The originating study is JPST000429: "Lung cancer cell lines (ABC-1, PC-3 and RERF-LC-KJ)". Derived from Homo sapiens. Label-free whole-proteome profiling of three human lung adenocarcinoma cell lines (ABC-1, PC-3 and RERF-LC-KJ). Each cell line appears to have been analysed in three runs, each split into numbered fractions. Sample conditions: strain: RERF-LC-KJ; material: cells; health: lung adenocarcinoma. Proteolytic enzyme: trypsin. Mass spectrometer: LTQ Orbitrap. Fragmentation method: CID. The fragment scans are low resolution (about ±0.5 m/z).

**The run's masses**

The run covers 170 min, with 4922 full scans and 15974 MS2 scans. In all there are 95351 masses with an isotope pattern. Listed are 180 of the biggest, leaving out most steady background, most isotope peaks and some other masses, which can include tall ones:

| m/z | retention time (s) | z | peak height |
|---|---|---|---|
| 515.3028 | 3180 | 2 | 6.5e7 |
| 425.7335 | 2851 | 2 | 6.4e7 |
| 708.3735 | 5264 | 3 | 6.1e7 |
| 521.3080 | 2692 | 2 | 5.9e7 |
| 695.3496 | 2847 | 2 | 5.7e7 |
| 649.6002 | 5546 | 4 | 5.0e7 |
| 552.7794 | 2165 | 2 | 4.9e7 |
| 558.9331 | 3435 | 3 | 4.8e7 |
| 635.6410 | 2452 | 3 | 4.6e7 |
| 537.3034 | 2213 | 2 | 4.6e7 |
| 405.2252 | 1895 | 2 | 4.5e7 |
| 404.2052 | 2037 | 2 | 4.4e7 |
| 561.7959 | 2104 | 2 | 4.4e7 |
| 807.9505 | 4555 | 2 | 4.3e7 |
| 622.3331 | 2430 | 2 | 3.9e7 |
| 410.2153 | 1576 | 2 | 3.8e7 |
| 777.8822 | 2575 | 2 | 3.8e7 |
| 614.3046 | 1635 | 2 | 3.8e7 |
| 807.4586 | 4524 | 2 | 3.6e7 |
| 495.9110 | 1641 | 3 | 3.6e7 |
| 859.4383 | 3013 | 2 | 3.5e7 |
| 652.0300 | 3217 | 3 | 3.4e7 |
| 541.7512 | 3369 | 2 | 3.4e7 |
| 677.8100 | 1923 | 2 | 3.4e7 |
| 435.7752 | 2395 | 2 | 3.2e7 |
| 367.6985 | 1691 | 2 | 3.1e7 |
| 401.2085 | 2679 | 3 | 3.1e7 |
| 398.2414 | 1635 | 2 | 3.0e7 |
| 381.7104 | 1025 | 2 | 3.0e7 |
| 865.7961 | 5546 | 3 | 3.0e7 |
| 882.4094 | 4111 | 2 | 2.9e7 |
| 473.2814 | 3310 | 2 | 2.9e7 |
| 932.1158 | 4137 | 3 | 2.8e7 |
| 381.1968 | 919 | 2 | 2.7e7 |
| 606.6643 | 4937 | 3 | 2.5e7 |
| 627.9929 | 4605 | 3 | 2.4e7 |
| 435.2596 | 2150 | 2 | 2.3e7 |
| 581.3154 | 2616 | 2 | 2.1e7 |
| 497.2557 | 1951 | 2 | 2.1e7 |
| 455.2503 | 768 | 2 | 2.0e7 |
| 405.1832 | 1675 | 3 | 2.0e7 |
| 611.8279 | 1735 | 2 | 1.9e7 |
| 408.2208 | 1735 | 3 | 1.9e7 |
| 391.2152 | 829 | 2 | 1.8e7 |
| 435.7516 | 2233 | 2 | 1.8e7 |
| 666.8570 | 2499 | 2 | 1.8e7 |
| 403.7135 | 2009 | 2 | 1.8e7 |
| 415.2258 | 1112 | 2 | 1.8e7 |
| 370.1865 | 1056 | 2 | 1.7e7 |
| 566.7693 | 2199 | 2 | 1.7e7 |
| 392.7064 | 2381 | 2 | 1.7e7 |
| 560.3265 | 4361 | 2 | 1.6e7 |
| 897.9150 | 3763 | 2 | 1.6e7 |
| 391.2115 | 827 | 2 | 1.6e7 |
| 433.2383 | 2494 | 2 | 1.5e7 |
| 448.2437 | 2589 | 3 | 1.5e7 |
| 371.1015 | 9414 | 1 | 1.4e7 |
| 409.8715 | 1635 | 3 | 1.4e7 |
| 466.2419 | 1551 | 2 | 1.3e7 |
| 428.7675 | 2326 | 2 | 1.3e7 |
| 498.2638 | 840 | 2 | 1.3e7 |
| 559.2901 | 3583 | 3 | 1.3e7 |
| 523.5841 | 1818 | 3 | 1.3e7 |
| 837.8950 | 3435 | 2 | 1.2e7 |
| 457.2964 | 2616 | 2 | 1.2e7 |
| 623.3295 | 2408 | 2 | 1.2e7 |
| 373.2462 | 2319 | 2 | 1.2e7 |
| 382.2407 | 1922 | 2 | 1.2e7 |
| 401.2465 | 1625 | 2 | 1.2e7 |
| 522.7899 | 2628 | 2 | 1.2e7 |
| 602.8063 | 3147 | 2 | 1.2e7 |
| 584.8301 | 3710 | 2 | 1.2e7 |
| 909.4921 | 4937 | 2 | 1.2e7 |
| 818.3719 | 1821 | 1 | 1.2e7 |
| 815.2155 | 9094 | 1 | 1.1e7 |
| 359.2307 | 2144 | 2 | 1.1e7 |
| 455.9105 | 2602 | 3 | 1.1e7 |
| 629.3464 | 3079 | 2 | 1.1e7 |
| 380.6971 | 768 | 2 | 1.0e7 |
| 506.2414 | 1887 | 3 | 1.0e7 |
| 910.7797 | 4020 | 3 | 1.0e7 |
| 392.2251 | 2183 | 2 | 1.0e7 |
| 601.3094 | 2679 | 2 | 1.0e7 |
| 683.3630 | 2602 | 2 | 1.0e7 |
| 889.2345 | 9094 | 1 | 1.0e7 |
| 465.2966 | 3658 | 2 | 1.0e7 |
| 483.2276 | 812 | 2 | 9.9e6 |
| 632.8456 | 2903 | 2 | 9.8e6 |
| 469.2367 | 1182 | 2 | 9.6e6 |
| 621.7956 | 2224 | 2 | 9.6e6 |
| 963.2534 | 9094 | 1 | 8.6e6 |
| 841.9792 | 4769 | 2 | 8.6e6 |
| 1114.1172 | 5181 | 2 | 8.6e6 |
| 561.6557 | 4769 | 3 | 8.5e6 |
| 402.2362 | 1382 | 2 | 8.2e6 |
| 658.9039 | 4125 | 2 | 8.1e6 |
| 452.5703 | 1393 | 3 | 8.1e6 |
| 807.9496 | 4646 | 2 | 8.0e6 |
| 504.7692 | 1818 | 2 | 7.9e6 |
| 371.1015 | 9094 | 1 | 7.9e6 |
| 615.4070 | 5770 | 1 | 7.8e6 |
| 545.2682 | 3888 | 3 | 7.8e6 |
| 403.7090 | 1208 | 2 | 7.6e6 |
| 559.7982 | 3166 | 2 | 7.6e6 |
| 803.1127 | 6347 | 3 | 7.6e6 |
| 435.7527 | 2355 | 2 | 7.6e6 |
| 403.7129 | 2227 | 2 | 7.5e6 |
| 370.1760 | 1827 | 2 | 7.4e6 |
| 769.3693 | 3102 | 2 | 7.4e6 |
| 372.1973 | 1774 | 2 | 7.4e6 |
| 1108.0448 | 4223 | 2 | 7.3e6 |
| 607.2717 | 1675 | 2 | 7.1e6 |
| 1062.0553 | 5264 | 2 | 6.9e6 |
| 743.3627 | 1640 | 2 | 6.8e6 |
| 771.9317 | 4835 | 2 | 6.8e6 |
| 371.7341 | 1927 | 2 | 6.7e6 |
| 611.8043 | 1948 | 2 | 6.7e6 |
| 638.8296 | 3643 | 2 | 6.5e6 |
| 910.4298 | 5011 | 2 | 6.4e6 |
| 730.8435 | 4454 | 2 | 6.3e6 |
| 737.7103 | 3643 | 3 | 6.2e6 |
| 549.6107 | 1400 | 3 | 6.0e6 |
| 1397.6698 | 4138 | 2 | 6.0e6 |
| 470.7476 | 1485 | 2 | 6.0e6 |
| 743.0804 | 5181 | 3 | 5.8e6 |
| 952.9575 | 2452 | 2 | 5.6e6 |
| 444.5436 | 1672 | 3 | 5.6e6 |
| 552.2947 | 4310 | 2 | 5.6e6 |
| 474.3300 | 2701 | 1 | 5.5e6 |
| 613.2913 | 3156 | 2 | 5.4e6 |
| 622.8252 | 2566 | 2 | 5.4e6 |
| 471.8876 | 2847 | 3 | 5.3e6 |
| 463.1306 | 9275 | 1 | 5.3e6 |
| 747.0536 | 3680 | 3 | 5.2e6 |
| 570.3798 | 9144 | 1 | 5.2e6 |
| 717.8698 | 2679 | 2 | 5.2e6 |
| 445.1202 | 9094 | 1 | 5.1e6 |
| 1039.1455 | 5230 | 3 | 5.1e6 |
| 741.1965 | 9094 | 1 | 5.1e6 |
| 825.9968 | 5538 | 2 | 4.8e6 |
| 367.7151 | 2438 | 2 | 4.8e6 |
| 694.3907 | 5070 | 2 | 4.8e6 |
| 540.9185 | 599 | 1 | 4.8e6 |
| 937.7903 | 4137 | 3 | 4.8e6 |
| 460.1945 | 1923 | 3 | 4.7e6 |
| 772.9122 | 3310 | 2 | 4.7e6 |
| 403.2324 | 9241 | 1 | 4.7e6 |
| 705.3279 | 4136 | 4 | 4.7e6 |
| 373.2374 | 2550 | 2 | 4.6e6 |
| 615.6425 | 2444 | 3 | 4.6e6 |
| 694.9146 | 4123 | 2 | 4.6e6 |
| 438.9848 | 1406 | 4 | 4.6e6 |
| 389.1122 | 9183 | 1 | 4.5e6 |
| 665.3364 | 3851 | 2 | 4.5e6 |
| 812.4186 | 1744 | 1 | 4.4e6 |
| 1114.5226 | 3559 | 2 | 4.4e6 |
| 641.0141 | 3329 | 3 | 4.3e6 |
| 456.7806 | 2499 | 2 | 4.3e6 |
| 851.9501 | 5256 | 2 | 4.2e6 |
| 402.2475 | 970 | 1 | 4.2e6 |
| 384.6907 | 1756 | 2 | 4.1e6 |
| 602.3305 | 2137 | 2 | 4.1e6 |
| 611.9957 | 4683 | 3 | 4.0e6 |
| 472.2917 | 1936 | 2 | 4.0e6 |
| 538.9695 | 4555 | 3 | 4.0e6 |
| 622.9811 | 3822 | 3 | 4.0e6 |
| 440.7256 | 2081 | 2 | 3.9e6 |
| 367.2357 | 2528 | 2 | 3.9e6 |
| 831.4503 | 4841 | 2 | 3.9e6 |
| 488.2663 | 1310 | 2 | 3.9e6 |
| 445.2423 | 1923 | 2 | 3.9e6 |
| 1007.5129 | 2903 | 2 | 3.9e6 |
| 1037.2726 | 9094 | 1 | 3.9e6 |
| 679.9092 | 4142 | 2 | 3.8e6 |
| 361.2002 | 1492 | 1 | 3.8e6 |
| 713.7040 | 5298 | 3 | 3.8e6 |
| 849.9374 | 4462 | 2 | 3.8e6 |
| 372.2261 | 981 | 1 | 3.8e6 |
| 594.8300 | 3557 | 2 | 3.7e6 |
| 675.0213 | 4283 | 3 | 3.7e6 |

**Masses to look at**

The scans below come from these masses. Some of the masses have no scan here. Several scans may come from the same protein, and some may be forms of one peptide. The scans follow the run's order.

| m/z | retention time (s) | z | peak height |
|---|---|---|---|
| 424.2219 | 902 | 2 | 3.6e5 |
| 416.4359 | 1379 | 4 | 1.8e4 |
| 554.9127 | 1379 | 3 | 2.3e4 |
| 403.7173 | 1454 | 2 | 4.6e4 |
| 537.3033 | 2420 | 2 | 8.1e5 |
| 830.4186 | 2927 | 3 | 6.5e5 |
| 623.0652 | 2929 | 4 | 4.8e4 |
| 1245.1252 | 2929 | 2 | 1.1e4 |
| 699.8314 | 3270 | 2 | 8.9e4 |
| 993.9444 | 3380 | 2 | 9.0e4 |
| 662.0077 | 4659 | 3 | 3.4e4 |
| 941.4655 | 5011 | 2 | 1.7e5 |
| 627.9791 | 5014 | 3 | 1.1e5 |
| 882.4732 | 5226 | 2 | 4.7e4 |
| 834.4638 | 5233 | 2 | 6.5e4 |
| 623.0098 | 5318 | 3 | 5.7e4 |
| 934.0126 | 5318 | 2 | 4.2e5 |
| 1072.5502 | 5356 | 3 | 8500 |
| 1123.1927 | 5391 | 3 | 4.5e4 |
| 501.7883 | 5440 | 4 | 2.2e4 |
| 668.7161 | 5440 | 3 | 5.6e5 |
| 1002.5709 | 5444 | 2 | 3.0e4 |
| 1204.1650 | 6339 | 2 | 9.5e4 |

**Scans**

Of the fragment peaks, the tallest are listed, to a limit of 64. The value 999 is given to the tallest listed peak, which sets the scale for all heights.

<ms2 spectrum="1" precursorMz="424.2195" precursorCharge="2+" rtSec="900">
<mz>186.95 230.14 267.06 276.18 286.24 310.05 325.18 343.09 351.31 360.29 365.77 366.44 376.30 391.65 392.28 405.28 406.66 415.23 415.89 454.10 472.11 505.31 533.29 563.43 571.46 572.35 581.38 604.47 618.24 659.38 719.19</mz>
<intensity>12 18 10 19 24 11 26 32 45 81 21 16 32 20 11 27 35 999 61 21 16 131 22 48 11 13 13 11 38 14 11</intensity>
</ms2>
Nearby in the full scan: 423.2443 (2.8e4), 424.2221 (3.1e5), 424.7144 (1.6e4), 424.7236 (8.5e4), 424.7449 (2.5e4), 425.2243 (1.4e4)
Top candidate: GATIENSR
Certainty: good
From: Keratin, type I cytoskeletal 19 (KRT19, P08727) (or a close relative)
Fragment annotation:
* 376.30 = y3
* 505.31 = y4
* 618.24 = y5
* 360.29 = y6(2+)
* 343.09 = b4
* 351.31 = y6-18(2+)
* 325.18 = b4-18
* 454.10 = b5-18
* 415.23 = precursor-18(2+)

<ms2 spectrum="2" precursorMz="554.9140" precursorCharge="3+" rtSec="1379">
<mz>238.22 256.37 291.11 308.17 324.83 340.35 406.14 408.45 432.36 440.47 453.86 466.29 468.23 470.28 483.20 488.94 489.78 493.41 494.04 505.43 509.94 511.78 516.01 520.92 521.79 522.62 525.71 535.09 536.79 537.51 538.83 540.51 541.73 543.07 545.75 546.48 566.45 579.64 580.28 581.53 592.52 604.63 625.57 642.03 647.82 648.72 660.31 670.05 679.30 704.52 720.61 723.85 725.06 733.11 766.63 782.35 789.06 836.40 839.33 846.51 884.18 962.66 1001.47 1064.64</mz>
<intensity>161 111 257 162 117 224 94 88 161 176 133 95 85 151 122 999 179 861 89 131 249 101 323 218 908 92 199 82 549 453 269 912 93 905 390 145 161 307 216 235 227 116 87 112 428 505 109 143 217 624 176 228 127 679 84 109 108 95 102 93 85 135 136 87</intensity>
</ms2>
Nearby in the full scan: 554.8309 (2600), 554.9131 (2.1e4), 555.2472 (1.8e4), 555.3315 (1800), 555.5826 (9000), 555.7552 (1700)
Top candidate: TPGLHGDC[+71.0371]DDDKYR
Certainty: good
From: Zinc finger protein-like 1 (ZFPL1, O95159)
Fragment annotation:
* 466.29 = y3
* 493.41 = y7(2+)
* 579.64 = y9(2+)
* 647.82 = y10(2+)
* 704.52 = y11(2+)
* 733.11 = y12(2+)
* 488.94 = y12(3+)
* 679.30 = y5-17
* 238.22 = b3-18

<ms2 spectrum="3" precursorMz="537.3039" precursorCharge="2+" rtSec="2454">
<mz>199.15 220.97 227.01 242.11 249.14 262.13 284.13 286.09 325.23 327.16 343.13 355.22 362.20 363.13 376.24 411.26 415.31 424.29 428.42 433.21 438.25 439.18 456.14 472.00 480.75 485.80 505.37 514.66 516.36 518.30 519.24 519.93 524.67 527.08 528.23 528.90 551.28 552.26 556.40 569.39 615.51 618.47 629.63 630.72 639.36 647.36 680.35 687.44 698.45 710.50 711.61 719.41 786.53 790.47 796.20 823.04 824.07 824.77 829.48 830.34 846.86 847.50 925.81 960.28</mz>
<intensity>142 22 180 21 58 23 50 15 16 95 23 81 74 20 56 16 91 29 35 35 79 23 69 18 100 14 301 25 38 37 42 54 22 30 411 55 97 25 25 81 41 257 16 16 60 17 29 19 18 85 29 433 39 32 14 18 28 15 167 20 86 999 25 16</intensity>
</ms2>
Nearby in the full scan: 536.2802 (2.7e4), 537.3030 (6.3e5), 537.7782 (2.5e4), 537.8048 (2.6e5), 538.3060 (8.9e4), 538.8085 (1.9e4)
Compared with scan 1, this peptide measures about 226.17 Da heavier. Shared peaks include that scan's y3, y4 and y5. Moved by the same mass: scan 1's b4 to 569.39 (b6 here).
Top candidate: ILGATIENSR
Certainty: firm
From: Keratin, type I cytoskeletal 19 (KRT19, P08727) (or a close relative)
Fragment annotation:
* 262.13 = y2
* 376.24 = y3
* 505.37 = y4
* 618.47 = y5
* 719.41 = y6
* 790.47 = y7
* 847.50 = y8
* 424.29 = y8(2+)
* 480.75 = y9(2+)
* 227.01 = b2
* 284.13 = b3
* 355.22 = b4
* 569.39 = b6
* 698.45 = b7
* 829.48 = y8-18
* 415.31 = y8-18(2+)
* 438.25 = b5-18
* 551.28 = b6-18
* 680.35 = b7-18
* 199.15 = a2
* 327.16 = a4
* 528.23 = precursor-18(2+)
* 439.18 = b5-18 isotope
* 552.26 = b6-18 isotope

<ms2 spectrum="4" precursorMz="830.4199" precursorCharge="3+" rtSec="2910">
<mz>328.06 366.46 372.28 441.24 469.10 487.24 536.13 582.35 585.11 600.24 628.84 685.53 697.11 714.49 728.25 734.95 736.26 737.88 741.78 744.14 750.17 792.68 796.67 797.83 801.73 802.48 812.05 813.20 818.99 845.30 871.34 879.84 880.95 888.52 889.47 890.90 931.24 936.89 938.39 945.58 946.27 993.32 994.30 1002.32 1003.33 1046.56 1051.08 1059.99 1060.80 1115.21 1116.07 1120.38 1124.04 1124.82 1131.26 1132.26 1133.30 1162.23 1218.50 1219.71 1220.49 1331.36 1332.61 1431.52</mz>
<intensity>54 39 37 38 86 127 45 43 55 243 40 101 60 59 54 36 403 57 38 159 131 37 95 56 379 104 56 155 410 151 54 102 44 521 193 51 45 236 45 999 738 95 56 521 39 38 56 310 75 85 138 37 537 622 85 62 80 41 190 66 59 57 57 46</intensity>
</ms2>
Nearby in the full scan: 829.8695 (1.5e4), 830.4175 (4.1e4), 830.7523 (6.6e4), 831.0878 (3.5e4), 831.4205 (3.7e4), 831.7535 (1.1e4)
Top candidate: LEEDINSSMTNSTAASRPPVTLR
Certainty: firm
From: Poly(rC)-binding protein 1 (PCBP1, Q15365)
Fragment annotation:
* 585.11 = y11(2+)
* 685.53 = y13(2+)
* 736.26 = y14(2+)
* 801.73 = y15(2+)
* 845.30 = y16(2+)
* 945.58 = y18(2+)
* 1002.32 = y19(2+)
* 1059.99 = y20(2+)
* 1124.04 = y21(2+)
* 750.17 = y21(3+)
* 487.24 = b4
* 600.24 = b5
* 714.49 = b6
* 1120.38 = b10
* 1115.21 = y21-18(2+)
* 582.35 = b5-18
* 871.34 = b8-17
* 879.84 = y17-18(2+) or y17-17(2+)
* 888.52 = b8 or y17(2+)
* 936.89 = y18-18(2+) or y18-17(2+)
* 993.32 = y19-18(2+) or b19-17(2+)

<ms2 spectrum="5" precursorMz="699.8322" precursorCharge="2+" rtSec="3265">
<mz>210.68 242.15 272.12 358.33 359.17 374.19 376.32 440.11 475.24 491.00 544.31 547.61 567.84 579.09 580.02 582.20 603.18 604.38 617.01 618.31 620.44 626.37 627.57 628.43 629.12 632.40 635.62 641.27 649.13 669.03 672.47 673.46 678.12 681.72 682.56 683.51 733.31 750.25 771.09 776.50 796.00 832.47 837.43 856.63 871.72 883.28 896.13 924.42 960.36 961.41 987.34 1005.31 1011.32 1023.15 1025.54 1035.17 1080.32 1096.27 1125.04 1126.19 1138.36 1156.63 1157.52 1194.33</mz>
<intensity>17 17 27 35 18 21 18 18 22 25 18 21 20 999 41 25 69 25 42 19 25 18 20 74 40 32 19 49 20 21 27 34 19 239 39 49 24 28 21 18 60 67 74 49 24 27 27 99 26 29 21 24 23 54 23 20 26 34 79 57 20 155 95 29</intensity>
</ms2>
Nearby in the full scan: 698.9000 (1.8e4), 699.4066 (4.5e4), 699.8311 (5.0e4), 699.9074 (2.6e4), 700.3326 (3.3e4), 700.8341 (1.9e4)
Top candidate: QSSATSSFGGLGGGSV
Certainty: good
From: Keratin, type I cytoskeletal 19 (KRT19, P08727) (or a close relative)
Fragment annotation:
* 603.18 = y8
* 750.25 = y9
* 924.42 = y11
* 1096.27 = y13
* 374.19 = b4
* 475.24 = b5
* 649.13 = b7
* 1080.32 = b12
* 1194.33 = b14
* 1005.31 = b11-18
* 604.38 = y8 isotope

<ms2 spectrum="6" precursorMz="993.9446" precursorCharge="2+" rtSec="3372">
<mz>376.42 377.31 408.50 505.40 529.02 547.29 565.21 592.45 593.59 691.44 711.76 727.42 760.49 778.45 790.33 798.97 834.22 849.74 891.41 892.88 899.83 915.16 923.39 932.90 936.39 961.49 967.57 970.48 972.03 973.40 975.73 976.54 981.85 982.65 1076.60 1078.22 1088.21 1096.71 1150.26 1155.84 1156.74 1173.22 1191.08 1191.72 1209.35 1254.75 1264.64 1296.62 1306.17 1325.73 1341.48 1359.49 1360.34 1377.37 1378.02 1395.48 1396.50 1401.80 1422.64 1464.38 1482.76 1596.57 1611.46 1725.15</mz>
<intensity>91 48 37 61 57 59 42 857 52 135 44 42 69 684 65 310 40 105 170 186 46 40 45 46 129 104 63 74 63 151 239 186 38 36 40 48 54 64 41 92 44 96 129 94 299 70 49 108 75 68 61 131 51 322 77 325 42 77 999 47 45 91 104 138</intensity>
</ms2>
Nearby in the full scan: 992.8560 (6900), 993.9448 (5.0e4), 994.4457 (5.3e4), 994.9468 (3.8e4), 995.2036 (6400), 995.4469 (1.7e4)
Top candidate: DSSTC[+71.0371]PGDYVLSVSENSR
Certainty: good
From: Crk-like protein (CRKL, P46109)
Fragment annotation:
* 376.42 = y3
* 505.40 = y4
* 592.45 = y5
* 691.44 = y6
* 778.45 = y7
* 891.41 = y8
* 1325.73 = y12
* 1422.64 = y13
* 711.76 = y13(2+)
* 1596.57 = y14
* 798.97 = y14(2+)
* 849.74 = y15(2+)
* 892.88 = y16(2+)
* 936.39 = y17(2+)
* 565.21 = b5
* 834.22 = b8
* 1209.35 = b11
* 1296.62 = b12
* 1395.48 = b13
* 1482.76 = b14
* 1611.46 = b15
* 973.40 = y9-17
* 547.29 = b5-18
* 1377.37 = b13-18
* 593.59 = y5 isotope
* 1396.50 = b13 isotope

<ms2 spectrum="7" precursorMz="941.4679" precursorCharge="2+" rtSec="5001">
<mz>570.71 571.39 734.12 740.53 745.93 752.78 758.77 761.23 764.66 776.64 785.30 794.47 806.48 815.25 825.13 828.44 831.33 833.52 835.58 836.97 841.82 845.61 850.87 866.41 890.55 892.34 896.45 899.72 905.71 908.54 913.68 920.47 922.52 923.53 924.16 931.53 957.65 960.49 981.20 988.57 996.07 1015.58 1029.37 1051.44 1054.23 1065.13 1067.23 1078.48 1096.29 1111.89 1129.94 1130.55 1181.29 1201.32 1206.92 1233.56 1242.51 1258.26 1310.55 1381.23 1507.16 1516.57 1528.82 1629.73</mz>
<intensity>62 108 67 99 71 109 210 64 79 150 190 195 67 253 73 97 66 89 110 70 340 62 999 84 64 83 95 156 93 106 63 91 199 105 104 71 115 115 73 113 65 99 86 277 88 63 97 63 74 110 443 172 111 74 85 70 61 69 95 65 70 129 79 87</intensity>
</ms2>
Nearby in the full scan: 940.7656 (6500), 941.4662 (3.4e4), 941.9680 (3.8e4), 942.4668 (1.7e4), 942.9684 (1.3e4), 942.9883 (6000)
Top candidate: TDLEMQIEGLKEELAY
Certainty: firm
From: Keratin, type I cytoskeletal 19 (KRT19, P08727) (or a close relative)
Fragment annotation:
* 922.52 = y8
* 1051.44 = y9
* 833.52 = y14(2+)
* 831.33 = b7
* 960.49 = b8
* 1130.55 = b10
* 1516.57 = b13
* 1629.73 = b14
* 850.87 = b15(2+)
* 923.53 = y8 isotope

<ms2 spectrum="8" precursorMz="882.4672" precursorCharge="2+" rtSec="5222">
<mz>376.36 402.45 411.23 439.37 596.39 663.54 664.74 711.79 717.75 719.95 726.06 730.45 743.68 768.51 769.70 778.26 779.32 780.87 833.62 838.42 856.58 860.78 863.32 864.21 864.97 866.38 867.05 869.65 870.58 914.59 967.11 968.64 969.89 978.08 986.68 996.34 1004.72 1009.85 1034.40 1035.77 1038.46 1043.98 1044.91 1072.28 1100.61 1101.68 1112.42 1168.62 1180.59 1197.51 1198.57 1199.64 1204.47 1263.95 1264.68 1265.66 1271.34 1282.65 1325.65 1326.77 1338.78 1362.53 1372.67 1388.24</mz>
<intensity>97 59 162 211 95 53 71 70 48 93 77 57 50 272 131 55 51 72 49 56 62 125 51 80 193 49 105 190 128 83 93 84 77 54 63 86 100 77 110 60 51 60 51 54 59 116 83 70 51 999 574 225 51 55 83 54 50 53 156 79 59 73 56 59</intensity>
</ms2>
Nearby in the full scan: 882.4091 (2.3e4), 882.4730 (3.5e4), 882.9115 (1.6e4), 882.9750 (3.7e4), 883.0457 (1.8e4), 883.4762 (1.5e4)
Top candidate: CPLPRPWALTFSYGR
Certainty: fair
From: Fructose-bisphosphate aldolase C (ALDOC, P09972), if the peptide is right
Fragment annotation:
* 730.45 = y6
* 914.59 = y8
* 1100.61 = y9
* 1197.51 = y10
* 726.06 = y12(2+)
* 411.23 = b4
* 1034.40 = b9
* 1282.65 = b11
* 1180.59 = y10-17
* 1264.68 = b11-18
* 1198.57 = y10 isotope

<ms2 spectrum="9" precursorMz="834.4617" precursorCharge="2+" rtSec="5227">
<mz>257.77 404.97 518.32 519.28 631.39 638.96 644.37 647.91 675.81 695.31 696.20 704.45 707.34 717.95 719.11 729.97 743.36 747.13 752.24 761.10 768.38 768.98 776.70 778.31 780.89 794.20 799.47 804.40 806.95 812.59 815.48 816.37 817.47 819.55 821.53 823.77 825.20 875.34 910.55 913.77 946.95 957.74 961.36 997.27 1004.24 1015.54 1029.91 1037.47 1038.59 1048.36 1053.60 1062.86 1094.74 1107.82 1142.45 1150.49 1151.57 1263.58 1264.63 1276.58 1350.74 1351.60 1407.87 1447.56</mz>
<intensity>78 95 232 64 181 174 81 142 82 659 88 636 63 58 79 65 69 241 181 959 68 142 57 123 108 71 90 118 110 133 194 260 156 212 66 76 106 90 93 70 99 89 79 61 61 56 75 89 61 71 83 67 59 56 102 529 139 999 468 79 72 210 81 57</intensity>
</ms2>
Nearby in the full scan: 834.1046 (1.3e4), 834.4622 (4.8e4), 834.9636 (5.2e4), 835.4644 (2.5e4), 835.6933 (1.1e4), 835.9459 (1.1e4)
Top candidate: FGAQLAHIQALISGIE
Certainty: firm
From: Keratin, type I cytoskeletal 19 (KRT19, P08727) (or a close relative)
Fragment annotation:
* 404.97 = y4
* 518.32 = y5
* 631.39 = y6
* 1264.63 = y12
* 1037.47 = b10
* 1150.49 = b11
* 1263.58 = b12
* 1350.74 = b13
* 675.81 = b13(2+)
* 1407.87 = b14
* 704.45 = b14(2+)
* 707.34 = b7-18
* 821.53 = b8-17
* 695.31 = b14-18(2+)
* 761.10 = y15(2+) or b15(2+)
* 825.20 = precursor-18(2+)
* 519.28 = y5 isotope
* 1038.59 = b10 isotope

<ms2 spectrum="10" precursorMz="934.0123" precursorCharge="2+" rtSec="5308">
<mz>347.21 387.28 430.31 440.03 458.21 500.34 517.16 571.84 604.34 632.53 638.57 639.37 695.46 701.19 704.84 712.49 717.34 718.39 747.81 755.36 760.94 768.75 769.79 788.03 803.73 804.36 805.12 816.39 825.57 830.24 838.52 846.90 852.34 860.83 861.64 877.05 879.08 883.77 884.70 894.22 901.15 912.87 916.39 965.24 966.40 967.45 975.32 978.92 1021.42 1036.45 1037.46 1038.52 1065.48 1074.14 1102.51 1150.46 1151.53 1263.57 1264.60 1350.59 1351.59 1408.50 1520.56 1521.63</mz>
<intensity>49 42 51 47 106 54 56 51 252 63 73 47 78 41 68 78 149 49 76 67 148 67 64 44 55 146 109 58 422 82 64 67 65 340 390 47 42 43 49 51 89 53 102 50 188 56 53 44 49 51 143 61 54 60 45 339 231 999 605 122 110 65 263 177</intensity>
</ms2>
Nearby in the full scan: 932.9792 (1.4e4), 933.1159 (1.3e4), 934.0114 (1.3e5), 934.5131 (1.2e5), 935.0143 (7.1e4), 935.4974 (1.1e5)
Relative to scan 9, the neutral mass is about 199.10 Da heavier. Recurring here: scan 9's b10, b11 and b12. Moved by the same mass: scan 9's y4 to 604.34 (y6 here), y5 to 717.34 (y7 here), y6 to 830.24 (y8 here).
Top candidate: FGAQLAHIQALISGIEAQ
Certainty: firm
From: Keratin, type I cytoskeletal 19 (KRT19, P08727) (or a close relative)
Fragment annotation:
* 604.34 = y6
* 717.34 = y7
* 830.24 = y8
* 966.40 = b9
* 1037.46 = b10
* 1150.46 = b11
* 1263.57 = b12
* 760.94 = b15(2+)
* 825.57 = b16(2+)
* 860.83 = y17(2+) or b17(2+)
* 1350.59 = y13 or b13
* 718.39 = y7 isotope
* 967.45 = b9 isotope
* 1038.52 = b10 isotope
* 1151.53 = b11 isotope
* 1264.60 = b12 isotope

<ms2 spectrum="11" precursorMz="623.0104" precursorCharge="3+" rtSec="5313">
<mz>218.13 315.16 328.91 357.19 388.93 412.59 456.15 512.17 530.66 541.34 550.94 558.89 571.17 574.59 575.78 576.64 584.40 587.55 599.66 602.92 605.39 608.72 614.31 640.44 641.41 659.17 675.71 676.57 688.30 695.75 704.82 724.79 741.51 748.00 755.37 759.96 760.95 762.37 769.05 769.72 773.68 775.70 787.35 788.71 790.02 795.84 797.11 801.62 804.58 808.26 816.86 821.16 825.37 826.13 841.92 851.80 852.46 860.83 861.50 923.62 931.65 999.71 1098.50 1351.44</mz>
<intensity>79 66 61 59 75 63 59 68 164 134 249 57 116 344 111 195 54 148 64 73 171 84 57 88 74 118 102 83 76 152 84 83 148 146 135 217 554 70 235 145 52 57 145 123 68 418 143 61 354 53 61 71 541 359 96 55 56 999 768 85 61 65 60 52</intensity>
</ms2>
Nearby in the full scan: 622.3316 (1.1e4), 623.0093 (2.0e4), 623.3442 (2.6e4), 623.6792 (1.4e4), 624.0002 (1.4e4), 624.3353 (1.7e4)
Top candidate: no confident match

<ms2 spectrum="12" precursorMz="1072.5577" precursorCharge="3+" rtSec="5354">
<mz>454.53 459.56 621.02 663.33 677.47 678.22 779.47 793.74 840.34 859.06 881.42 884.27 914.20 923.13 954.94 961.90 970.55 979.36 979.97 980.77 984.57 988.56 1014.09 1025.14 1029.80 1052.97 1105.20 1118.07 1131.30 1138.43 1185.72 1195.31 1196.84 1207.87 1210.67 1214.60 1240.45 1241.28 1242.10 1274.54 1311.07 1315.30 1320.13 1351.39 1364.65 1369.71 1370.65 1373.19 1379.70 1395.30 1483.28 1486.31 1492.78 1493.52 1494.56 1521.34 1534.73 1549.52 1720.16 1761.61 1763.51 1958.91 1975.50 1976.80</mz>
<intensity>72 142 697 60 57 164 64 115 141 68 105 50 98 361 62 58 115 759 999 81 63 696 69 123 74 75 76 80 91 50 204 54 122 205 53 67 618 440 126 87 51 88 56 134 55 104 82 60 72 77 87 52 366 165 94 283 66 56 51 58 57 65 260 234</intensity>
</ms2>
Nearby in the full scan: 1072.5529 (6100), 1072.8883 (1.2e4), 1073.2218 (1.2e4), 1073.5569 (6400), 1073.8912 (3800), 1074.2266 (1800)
Top candidate: GYWASLDASTQTTHELTIPNNLIGC[+71.0371]IIGR
Certainty: fair
From: Poly(rC)-binding protein 1 (PCBP1, Q15365), if the peptide is right
Fragment annotation:
* 1240.45 = y11
* 621.02 = y11(2+)
* 677.47 = y12(2+)
* 1369.71 = y25(2+)
* 678.22 = b6
* 1761.61 = b16
* 881.42 = b16(2+)
* 988.56 = b18(2+)
* 1207.87 = b22(2+)
* 1379.70 = b25(2+)
* 1492.78 = b27(2+)
* 1521.34 = b28(2+)
* 979.36 = b18-18(2+)
* 840.34 = y15-17(2+) or y15-18(2+)
* 1241.28 = y11 isotope

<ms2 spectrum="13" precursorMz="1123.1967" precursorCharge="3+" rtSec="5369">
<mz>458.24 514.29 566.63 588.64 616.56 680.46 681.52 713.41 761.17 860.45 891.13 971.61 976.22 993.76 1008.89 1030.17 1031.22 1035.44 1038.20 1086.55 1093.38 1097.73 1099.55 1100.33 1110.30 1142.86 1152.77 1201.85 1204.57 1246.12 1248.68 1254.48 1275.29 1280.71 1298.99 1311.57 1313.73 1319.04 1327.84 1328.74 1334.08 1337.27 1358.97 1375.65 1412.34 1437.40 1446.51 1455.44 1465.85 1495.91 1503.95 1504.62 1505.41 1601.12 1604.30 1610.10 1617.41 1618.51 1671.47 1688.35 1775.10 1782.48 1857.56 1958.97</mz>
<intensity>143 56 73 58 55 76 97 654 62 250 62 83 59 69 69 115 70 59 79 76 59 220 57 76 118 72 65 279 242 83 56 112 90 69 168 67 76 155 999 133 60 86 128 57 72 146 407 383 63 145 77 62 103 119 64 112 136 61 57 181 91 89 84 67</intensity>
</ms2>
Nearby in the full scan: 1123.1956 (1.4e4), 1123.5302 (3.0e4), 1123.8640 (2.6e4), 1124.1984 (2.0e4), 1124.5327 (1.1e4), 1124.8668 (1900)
Top candidate: IGFPETTEEELEEIASENSDC[+71.0371]IFPSAPDVK
Certainty: good
From: Serine-threonine kinase receptor-associated protein (STRAP, Q9Y3F4)
Fragment annotation:
* 458.24 = y4
* 713.41 = y7
* 860.45 = y8
* 1311.57 = y23(2+)
* 1375.65 = b12
* 1504.62 = b13
* 1254.48 = b22(2+)
* 1327.84 = b23(2+)
* 1455.44 = b26(2+)
* 1319.04 = b23-18(2+)
* 1446.51 = b26-18(2+)

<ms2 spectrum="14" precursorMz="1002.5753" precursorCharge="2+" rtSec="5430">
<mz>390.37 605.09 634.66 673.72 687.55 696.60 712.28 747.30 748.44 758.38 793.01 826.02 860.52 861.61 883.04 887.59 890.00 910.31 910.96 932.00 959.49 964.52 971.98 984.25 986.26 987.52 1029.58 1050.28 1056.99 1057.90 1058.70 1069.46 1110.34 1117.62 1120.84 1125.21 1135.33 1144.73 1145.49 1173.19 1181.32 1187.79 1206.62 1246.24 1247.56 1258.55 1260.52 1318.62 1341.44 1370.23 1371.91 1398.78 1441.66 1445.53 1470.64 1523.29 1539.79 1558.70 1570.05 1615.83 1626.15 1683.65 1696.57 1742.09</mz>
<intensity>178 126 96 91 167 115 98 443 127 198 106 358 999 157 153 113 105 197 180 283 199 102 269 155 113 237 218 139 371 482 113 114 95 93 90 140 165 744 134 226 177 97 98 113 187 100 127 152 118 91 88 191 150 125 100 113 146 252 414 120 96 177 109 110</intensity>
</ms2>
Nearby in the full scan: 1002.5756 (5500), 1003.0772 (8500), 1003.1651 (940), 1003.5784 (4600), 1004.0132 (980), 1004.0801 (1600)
Top candidate: LAHIQALISGIEAQLGDVR
Certainty: firm
From: Keratin, type I cytoskeletal 19 (KRT19, P08727) (or a close relative)
Fragment annotation:
* 687.55 = y6
* 758.38 = y7
* 887.59 = y8
* 1057.90 = y10
* 1144.73 = y11
* 1441.66 = y14
* 1570.05 = y15
* 634.66 = b6
* 747.30 = b7
* 860.52 = b8
* 1117.62 = b11
* 1615.83 = b16
* 987.52 = b10-17
* 748.44 = b7 isotope
* 861.61 = b8 isotope

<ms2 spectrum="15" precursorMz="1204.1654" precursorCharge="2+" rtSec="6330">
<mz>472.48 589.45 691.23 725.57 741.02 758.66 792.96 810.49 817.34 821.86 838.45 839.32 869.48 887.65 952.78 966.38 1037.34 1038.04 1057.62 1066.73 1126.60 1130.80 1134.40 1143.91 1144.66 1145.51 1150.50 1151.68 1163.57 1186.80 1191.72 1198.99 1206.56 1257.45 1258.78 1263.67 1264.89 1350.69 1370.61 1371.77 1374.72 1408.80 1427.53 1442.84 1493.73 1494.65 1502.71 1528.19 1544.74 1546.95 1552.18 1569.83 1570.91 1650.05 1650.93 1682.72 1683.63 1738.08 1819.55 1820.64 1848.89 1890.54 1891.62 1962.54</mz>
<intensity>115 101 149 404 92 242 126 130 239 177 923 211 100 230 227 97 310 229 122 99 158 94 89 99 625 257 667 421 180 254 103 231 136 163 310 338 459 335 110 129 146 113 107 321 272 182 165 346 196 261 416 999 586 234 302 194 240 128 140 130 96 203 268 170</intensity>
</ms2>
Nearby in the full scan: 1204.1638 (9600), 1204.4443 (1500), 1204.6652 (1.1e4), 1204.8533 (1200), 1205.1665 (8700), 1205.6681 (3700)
Relative to scan 14, this peptide measures about 403.18 Da heavier. The peaks in common include scan 14's y8, y10, y11 and y15. Shifted by that mass: scan 14's b7 to 1150.50 (b11 here), b8 to 1263.67 (b12 here).
Top candidate: FGAQLAHIQALISGIEAQLGDVR
Certainty: firm
From: Keratin, type I cytoskeletal 19 (KRT19, P08727) (or a close relative)
Fragment annotation:
* 887.65 = y8
* 1057.62 = y10
* 1144.66 = y11
* 1257.45 = y12
* 1370.61 = y13
* 1569.83 = y15
* 1682.72 = y16
* 1066.73 = y20(2+)
* 1130.80 = y22(2+)
* 725.57 = b7
* 838.45 = b8
* 966.38 = b9
* 1037.34 = b10
* 1150.50 = b11
* 1263.67 = b12
* 1350.69 = b13
* 1650.05 = b16
* 1848.89 = b18
* 869.48 = y8-18
* 1126.60 = y11-18
* 1502.71 = b15-18
* 810.49 = a8
* 839.32 = b8 isotope
* 1145.51 = y11 isotope
* 1151.68 = b11 isotope
* 1570.91 = y15 isotope
* 1683.63 = y16 isotope

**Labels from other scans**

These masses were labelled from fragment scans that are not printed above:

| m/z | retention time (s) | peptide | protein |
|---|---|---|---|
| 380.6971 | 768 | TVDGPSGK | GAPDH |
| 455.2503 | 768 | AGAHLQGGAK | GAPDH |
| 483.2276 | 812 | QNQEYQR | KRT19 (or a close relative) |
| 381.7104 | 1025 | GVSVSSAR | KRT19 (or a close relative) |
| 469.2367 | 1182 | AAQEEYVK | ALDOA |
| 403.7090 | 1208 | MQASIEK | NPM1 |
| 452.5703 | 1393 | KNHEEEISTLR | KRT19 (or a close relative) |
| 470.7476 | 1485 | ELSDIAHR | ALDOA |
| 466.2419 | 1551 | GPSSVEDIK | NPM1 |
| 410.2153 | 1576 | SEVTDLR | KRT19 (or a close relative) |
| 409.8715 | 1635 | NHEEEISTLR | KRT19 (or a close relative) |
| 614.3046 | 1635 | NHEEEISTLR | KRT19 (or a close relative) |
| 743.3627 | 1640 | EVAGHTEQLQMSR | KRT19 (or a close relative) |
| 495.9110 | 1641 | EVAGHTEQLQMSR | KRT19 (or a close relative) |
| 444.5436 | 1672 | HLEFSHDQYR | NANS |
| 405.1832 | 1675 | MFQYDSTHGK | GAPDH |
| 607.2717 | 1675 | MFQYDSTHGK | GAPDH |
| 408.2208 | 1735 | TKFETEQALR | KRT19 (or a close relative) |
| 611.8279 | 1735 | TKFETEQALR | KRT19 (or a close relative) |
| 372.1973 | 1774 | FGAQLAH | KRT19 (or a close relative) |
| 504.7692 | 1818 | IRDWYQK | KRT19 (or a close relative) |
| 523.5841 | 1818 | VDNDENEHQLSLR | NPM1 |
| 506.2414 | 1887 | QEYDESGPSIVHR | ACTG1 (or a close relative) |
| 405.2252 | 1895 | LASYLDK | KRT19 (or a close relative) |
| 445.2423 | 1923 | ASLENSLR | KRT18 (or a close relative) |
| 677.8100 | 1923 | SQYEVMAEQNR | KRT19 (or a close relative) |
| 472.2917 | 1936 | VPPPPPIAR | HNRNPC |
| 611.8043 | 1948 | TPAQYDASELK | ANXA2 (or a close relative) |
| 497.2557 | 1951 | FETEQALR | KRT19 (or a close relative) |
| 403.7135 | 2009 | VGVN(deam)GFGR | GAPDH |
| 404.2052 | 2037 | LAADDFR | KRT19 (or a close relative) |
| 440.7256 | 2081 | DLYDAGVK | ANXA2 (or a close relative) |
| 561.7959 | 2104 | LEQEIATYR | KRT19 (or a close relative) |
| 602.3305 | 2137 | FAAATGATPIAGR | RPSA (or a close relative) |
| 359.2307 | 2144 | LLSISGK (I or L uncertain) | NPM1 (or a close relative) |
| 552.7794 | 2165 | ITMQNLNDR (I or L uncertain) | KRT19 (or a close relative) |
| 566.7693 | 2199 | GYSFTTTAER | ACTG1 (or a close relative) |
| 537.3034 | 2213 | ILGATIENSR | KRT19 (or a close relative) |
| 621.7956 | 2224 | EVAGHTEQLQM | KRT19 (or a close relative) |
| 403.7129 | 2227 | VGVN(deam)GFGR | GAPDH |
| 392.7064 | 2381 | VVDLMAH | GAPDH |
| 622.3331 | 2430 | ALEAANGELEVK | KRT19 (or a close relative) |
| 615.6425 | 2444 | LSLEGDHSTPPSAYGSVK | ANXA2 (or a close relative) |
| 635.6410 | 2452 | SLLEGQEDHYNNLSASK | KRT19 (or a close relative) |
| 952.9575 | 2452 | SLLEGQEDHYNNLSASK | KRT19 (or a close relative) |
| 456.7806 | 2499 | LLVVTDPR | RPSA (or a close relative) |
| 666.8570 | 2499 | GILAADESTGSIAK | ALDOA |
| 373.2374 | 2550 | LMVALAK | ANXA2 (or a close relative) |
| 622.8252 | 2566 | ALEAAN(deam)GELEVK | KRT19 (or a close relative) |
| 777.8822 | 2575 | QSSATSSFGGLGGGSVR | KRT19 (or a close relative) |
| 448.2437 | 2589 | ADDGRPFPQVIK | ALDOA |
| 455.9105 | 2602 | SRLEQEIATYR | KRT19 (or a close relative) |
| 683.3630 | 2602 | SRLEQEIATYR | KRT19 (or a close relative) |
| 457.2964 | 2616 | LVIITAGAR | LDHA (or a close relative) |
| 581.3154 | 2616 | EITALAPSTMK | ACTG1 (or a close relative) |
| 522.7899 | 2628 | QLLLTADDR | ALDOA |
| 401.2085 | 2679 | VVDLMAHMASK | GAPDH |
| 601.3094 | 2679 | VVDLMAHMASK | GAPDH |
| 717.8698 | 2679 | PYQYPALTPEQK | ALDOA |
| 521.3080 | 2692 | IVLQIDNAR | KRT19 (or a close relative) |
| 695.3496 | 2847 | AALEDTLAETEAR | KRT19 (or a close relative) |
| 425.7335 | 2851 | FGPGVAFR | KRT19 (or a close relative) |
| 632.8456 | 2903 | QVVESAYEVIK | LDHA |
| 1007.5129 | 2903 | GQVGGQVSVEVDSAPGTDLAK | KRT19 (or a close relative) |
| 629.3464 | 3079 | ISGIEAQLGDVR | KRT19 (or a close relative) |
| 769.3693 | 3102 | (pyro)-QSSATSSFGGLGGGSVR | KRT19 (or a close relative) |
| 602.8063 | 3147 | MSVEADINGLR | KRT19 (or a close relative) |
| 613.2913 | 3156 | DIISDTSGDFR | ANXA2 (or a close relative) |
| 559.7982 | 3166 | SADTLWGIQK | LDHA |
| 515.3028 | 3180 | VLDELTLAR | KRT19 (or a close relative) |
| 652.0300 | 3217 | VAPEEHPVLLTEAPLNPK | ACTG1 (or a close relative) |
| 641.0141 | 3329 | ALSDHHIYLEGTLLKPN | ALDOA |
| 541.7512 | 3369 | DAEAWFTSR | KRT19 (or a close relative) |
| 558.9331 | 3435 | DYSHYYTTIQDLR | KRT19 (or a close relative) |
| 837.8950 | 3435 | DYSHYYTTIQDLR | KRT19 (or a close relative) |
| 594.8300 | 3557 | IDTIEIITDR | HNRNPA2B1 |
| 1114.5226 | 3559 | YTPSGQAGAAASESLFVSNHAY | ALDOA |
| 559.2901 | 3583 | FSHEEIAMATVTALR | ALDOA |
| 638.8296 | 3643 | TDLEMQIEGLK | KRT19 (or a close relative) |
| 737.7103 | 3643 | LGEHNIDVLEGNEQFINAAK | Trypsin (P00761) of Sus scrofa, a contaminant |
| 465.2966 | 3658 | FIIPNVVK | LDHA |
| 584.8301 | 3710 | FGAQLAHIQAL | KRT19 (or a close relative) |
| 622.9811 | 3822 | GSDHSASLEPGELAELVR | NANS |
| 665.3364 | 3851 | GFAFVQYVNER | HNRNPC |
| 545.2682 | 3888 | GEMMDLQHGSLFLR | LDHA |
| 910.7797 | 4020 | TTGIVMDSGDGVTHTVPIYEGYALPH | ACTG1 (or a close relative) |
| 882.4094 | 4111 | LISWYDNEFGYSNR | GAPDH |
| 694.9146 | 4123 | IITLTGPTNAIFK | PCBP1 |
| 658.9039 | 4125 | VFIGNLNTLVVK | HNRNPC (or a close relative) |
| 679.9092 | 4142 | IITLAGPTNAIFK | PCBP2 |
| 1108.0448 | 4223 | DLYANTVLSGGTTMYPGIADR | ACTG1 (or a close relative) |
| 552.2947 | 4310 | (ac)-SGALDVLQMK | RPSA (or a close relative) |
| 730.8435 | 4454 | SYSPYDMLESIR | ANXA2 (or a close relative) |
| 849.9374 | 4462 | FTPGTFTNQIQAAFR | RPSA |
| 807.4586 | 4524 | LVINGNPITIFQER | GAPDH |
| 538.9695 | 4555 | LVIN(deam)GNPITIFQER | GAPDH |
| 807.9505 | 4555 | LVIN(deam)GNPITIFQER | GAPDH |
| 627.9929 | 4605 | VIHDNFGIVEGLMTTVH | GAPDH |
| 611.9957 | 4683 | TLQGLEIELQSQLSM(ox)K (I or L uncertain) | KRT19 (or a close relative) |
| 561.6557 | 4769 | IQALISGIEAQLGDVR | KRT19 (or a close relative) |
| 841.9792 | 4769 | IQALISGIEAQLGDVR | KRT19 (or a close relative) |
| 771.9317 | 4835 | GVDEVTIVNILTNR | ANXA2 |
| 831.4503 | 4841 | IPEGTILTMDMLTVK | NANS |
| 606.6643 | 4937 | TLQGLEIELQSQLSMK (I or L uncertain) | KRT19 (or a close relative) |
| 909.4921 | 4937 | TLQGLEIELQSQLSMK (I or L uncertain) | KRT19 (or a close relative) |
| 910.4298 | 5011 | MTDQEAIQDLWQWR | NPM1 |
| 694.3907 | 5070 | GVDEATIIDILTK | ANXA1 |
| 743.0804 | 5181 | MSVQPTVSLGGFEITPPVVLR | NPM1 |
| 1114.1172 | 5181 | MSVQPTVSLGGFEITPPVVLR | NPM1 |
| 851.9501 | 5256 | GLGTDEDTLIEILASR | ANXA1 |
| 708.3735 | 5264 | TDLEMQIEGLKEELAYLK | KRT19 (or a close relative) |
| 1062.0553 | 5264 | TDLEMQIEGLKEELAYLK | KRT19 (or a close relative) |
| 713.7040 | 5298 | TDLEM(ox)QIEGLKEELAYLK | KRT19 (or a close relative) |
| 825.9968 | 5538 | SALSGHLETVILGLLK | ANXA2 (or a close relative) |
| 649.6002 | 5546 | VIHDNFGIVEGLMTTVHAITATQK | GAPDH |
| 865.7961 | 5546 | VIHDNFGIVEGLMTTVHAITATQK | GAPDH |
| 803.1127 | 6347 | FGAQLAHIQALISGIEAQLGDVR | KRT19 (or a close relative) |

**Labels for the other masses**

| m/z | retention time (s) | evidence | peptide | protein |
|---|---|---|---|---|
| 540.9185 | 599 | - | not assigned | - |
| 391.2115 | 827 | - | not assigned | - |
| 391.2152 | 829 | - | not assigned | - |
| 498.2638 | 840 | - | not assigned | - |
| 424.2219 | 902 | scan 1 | GATIENSR | KRT19 (or a close relative) |
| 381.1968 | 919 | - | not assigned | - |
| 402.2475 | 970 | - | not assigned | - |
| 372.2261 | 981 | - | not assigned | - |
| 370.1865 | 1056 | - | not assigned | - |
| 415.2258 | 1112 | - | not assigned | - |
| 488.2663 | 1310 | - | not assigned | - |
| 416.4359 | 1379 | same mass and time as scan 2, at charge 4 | TPGLHGDC[+71.0371]DDDKYR | ZFPL1 |
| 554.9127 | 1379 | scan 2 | TPGLHGDC[+71.0371]DDDKYR | ZFPL1 |
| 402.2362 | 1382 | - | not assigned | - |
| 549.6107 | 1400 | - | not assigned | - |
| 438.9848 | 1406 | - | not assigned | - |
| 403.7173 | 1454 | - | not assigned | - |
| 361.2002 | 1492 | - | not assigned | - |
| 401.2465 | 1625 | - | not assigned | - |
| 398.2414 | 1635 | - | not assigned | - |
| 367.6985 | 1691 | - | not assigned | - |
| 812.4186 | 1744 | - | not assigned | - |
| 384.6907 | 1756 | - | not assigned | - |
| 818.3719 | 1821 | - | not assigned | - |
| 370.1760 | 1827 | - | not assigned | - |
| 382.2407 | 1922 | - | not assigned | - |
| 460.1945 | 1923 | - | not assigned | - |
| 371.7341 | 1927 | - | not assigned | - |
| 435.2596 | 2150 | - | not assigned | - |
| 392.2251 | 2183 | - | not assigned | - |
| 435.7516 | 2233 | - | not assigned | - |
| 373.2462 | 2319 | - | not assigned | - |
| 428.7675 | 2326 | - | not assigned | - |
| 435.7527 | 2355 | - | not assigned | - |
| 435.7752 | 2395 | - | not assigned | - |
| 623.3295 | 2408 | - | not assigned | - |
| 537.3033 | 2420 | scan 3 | ILGATIENSR | KRT19 (or a close relative) |
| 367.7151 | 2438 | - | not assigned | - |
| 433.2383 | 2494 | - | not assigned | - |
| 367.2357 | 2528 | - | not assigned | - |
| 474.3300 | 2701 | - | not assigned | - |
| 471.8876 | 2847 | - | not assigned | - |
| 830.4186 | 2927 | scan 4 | LEEDINSSMTNSTAASRPPVTLR | PCBP1 |
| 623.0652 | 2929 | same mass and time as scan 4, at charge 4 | LEEDINSSMTNSTAASRPPVTLR | PCBP1 |
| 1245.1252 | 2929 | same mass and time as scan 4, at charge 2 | LEEDINSSMTNSTAASRPPVTLR | PCBP1 |
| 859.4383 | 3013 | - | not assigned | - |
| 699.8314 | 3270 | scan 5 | QSSATSSFGGLGGGSV | KRT19 (or a close relative) |
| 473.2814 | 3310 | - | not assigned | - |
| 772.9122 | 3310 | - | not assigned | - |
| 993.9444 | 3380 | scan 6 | DSSTC[+71.0371]PGDYVLSVSENSR | CRKL |
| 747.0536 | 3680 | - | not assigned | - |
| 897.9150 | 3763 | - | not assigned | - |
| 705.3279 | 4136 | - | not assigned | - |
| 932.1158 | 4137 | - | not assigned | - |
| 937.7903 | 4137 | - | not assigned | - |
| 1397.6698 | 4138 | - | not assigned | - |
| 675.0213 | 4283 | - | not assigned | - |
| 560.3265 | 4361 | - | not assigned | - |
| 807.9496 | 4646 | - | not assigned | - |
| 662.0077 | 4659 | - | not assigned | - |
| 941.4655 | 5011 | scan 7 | TDLEMQIEGLKEELAY | KRT19 (or a close relative) |
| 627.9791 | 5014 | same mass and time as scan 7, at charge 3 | TDLEMQIEGLKEELAY | KRT19 (or a close relative) |
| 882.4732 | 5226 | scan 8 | CPLPRPWALTFSYGR (uncertain) | ALDOC, if the peptide is right |
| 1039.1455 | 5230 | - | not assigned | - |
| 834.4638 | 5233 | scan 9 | FGAQLAHIQALISGIE | KRT19 (or a close relative) |
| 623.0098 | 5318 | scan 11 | not assigned | - |
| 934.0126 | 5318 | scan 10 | FGAQLAHIQALISGIEAQ | KRT19 (or a close relative) |
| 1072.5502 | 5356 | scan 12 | GYWASLDASTQTTHELTIPNNLIGC[+71.0371]IIGR (uncertain) | PCBP1, if the peptide is right |
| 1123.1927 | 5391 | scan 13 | IGFPETTEEELEEIASENSDC[+71.0371]IFPSAPDVK | STRAP |
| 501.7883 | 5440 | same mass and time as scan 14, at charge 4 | LAHIQALISGIEAQLGDVR | KRT19 (or a close relative) |
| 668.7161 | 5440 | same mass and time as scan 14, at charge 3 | LAHIQALISGIEAQLGDVR | KRT19 (or a close relative) |
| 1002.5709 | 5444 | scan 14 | LAHIQALISGIEAQLGDVR | KRT19 (or a close relative) |
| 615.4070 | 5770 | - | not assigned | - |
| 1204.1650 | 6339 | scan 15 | FGAQLAHIQALISGIEAQLGDVR | KRT19 (or a close relative) |
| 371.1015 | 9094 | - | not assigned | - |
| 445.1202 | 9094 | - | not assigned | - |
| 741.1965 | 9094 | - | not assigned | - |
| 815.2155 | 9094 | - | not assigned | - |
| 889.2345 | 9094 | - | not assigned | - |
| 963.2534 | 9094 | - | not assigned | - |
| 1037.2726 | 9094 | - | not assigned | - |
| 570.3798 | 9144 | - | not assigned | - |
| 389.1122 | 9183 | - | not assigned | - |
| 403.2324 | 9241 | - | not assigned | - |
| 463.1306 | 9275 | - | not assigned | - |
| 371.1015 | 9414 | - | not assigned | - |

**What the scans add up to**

- Scans 1, 3, 5, 7, 9, 10, 14 and 15: 8 peptides of Keratin, type I cytoskeletal 19 (KRT19, P08727). These scans cover residues 8-23, 141-150, 198-213 and 331-353 of its 400 residues. 1 of the peptides could also come from a close relative.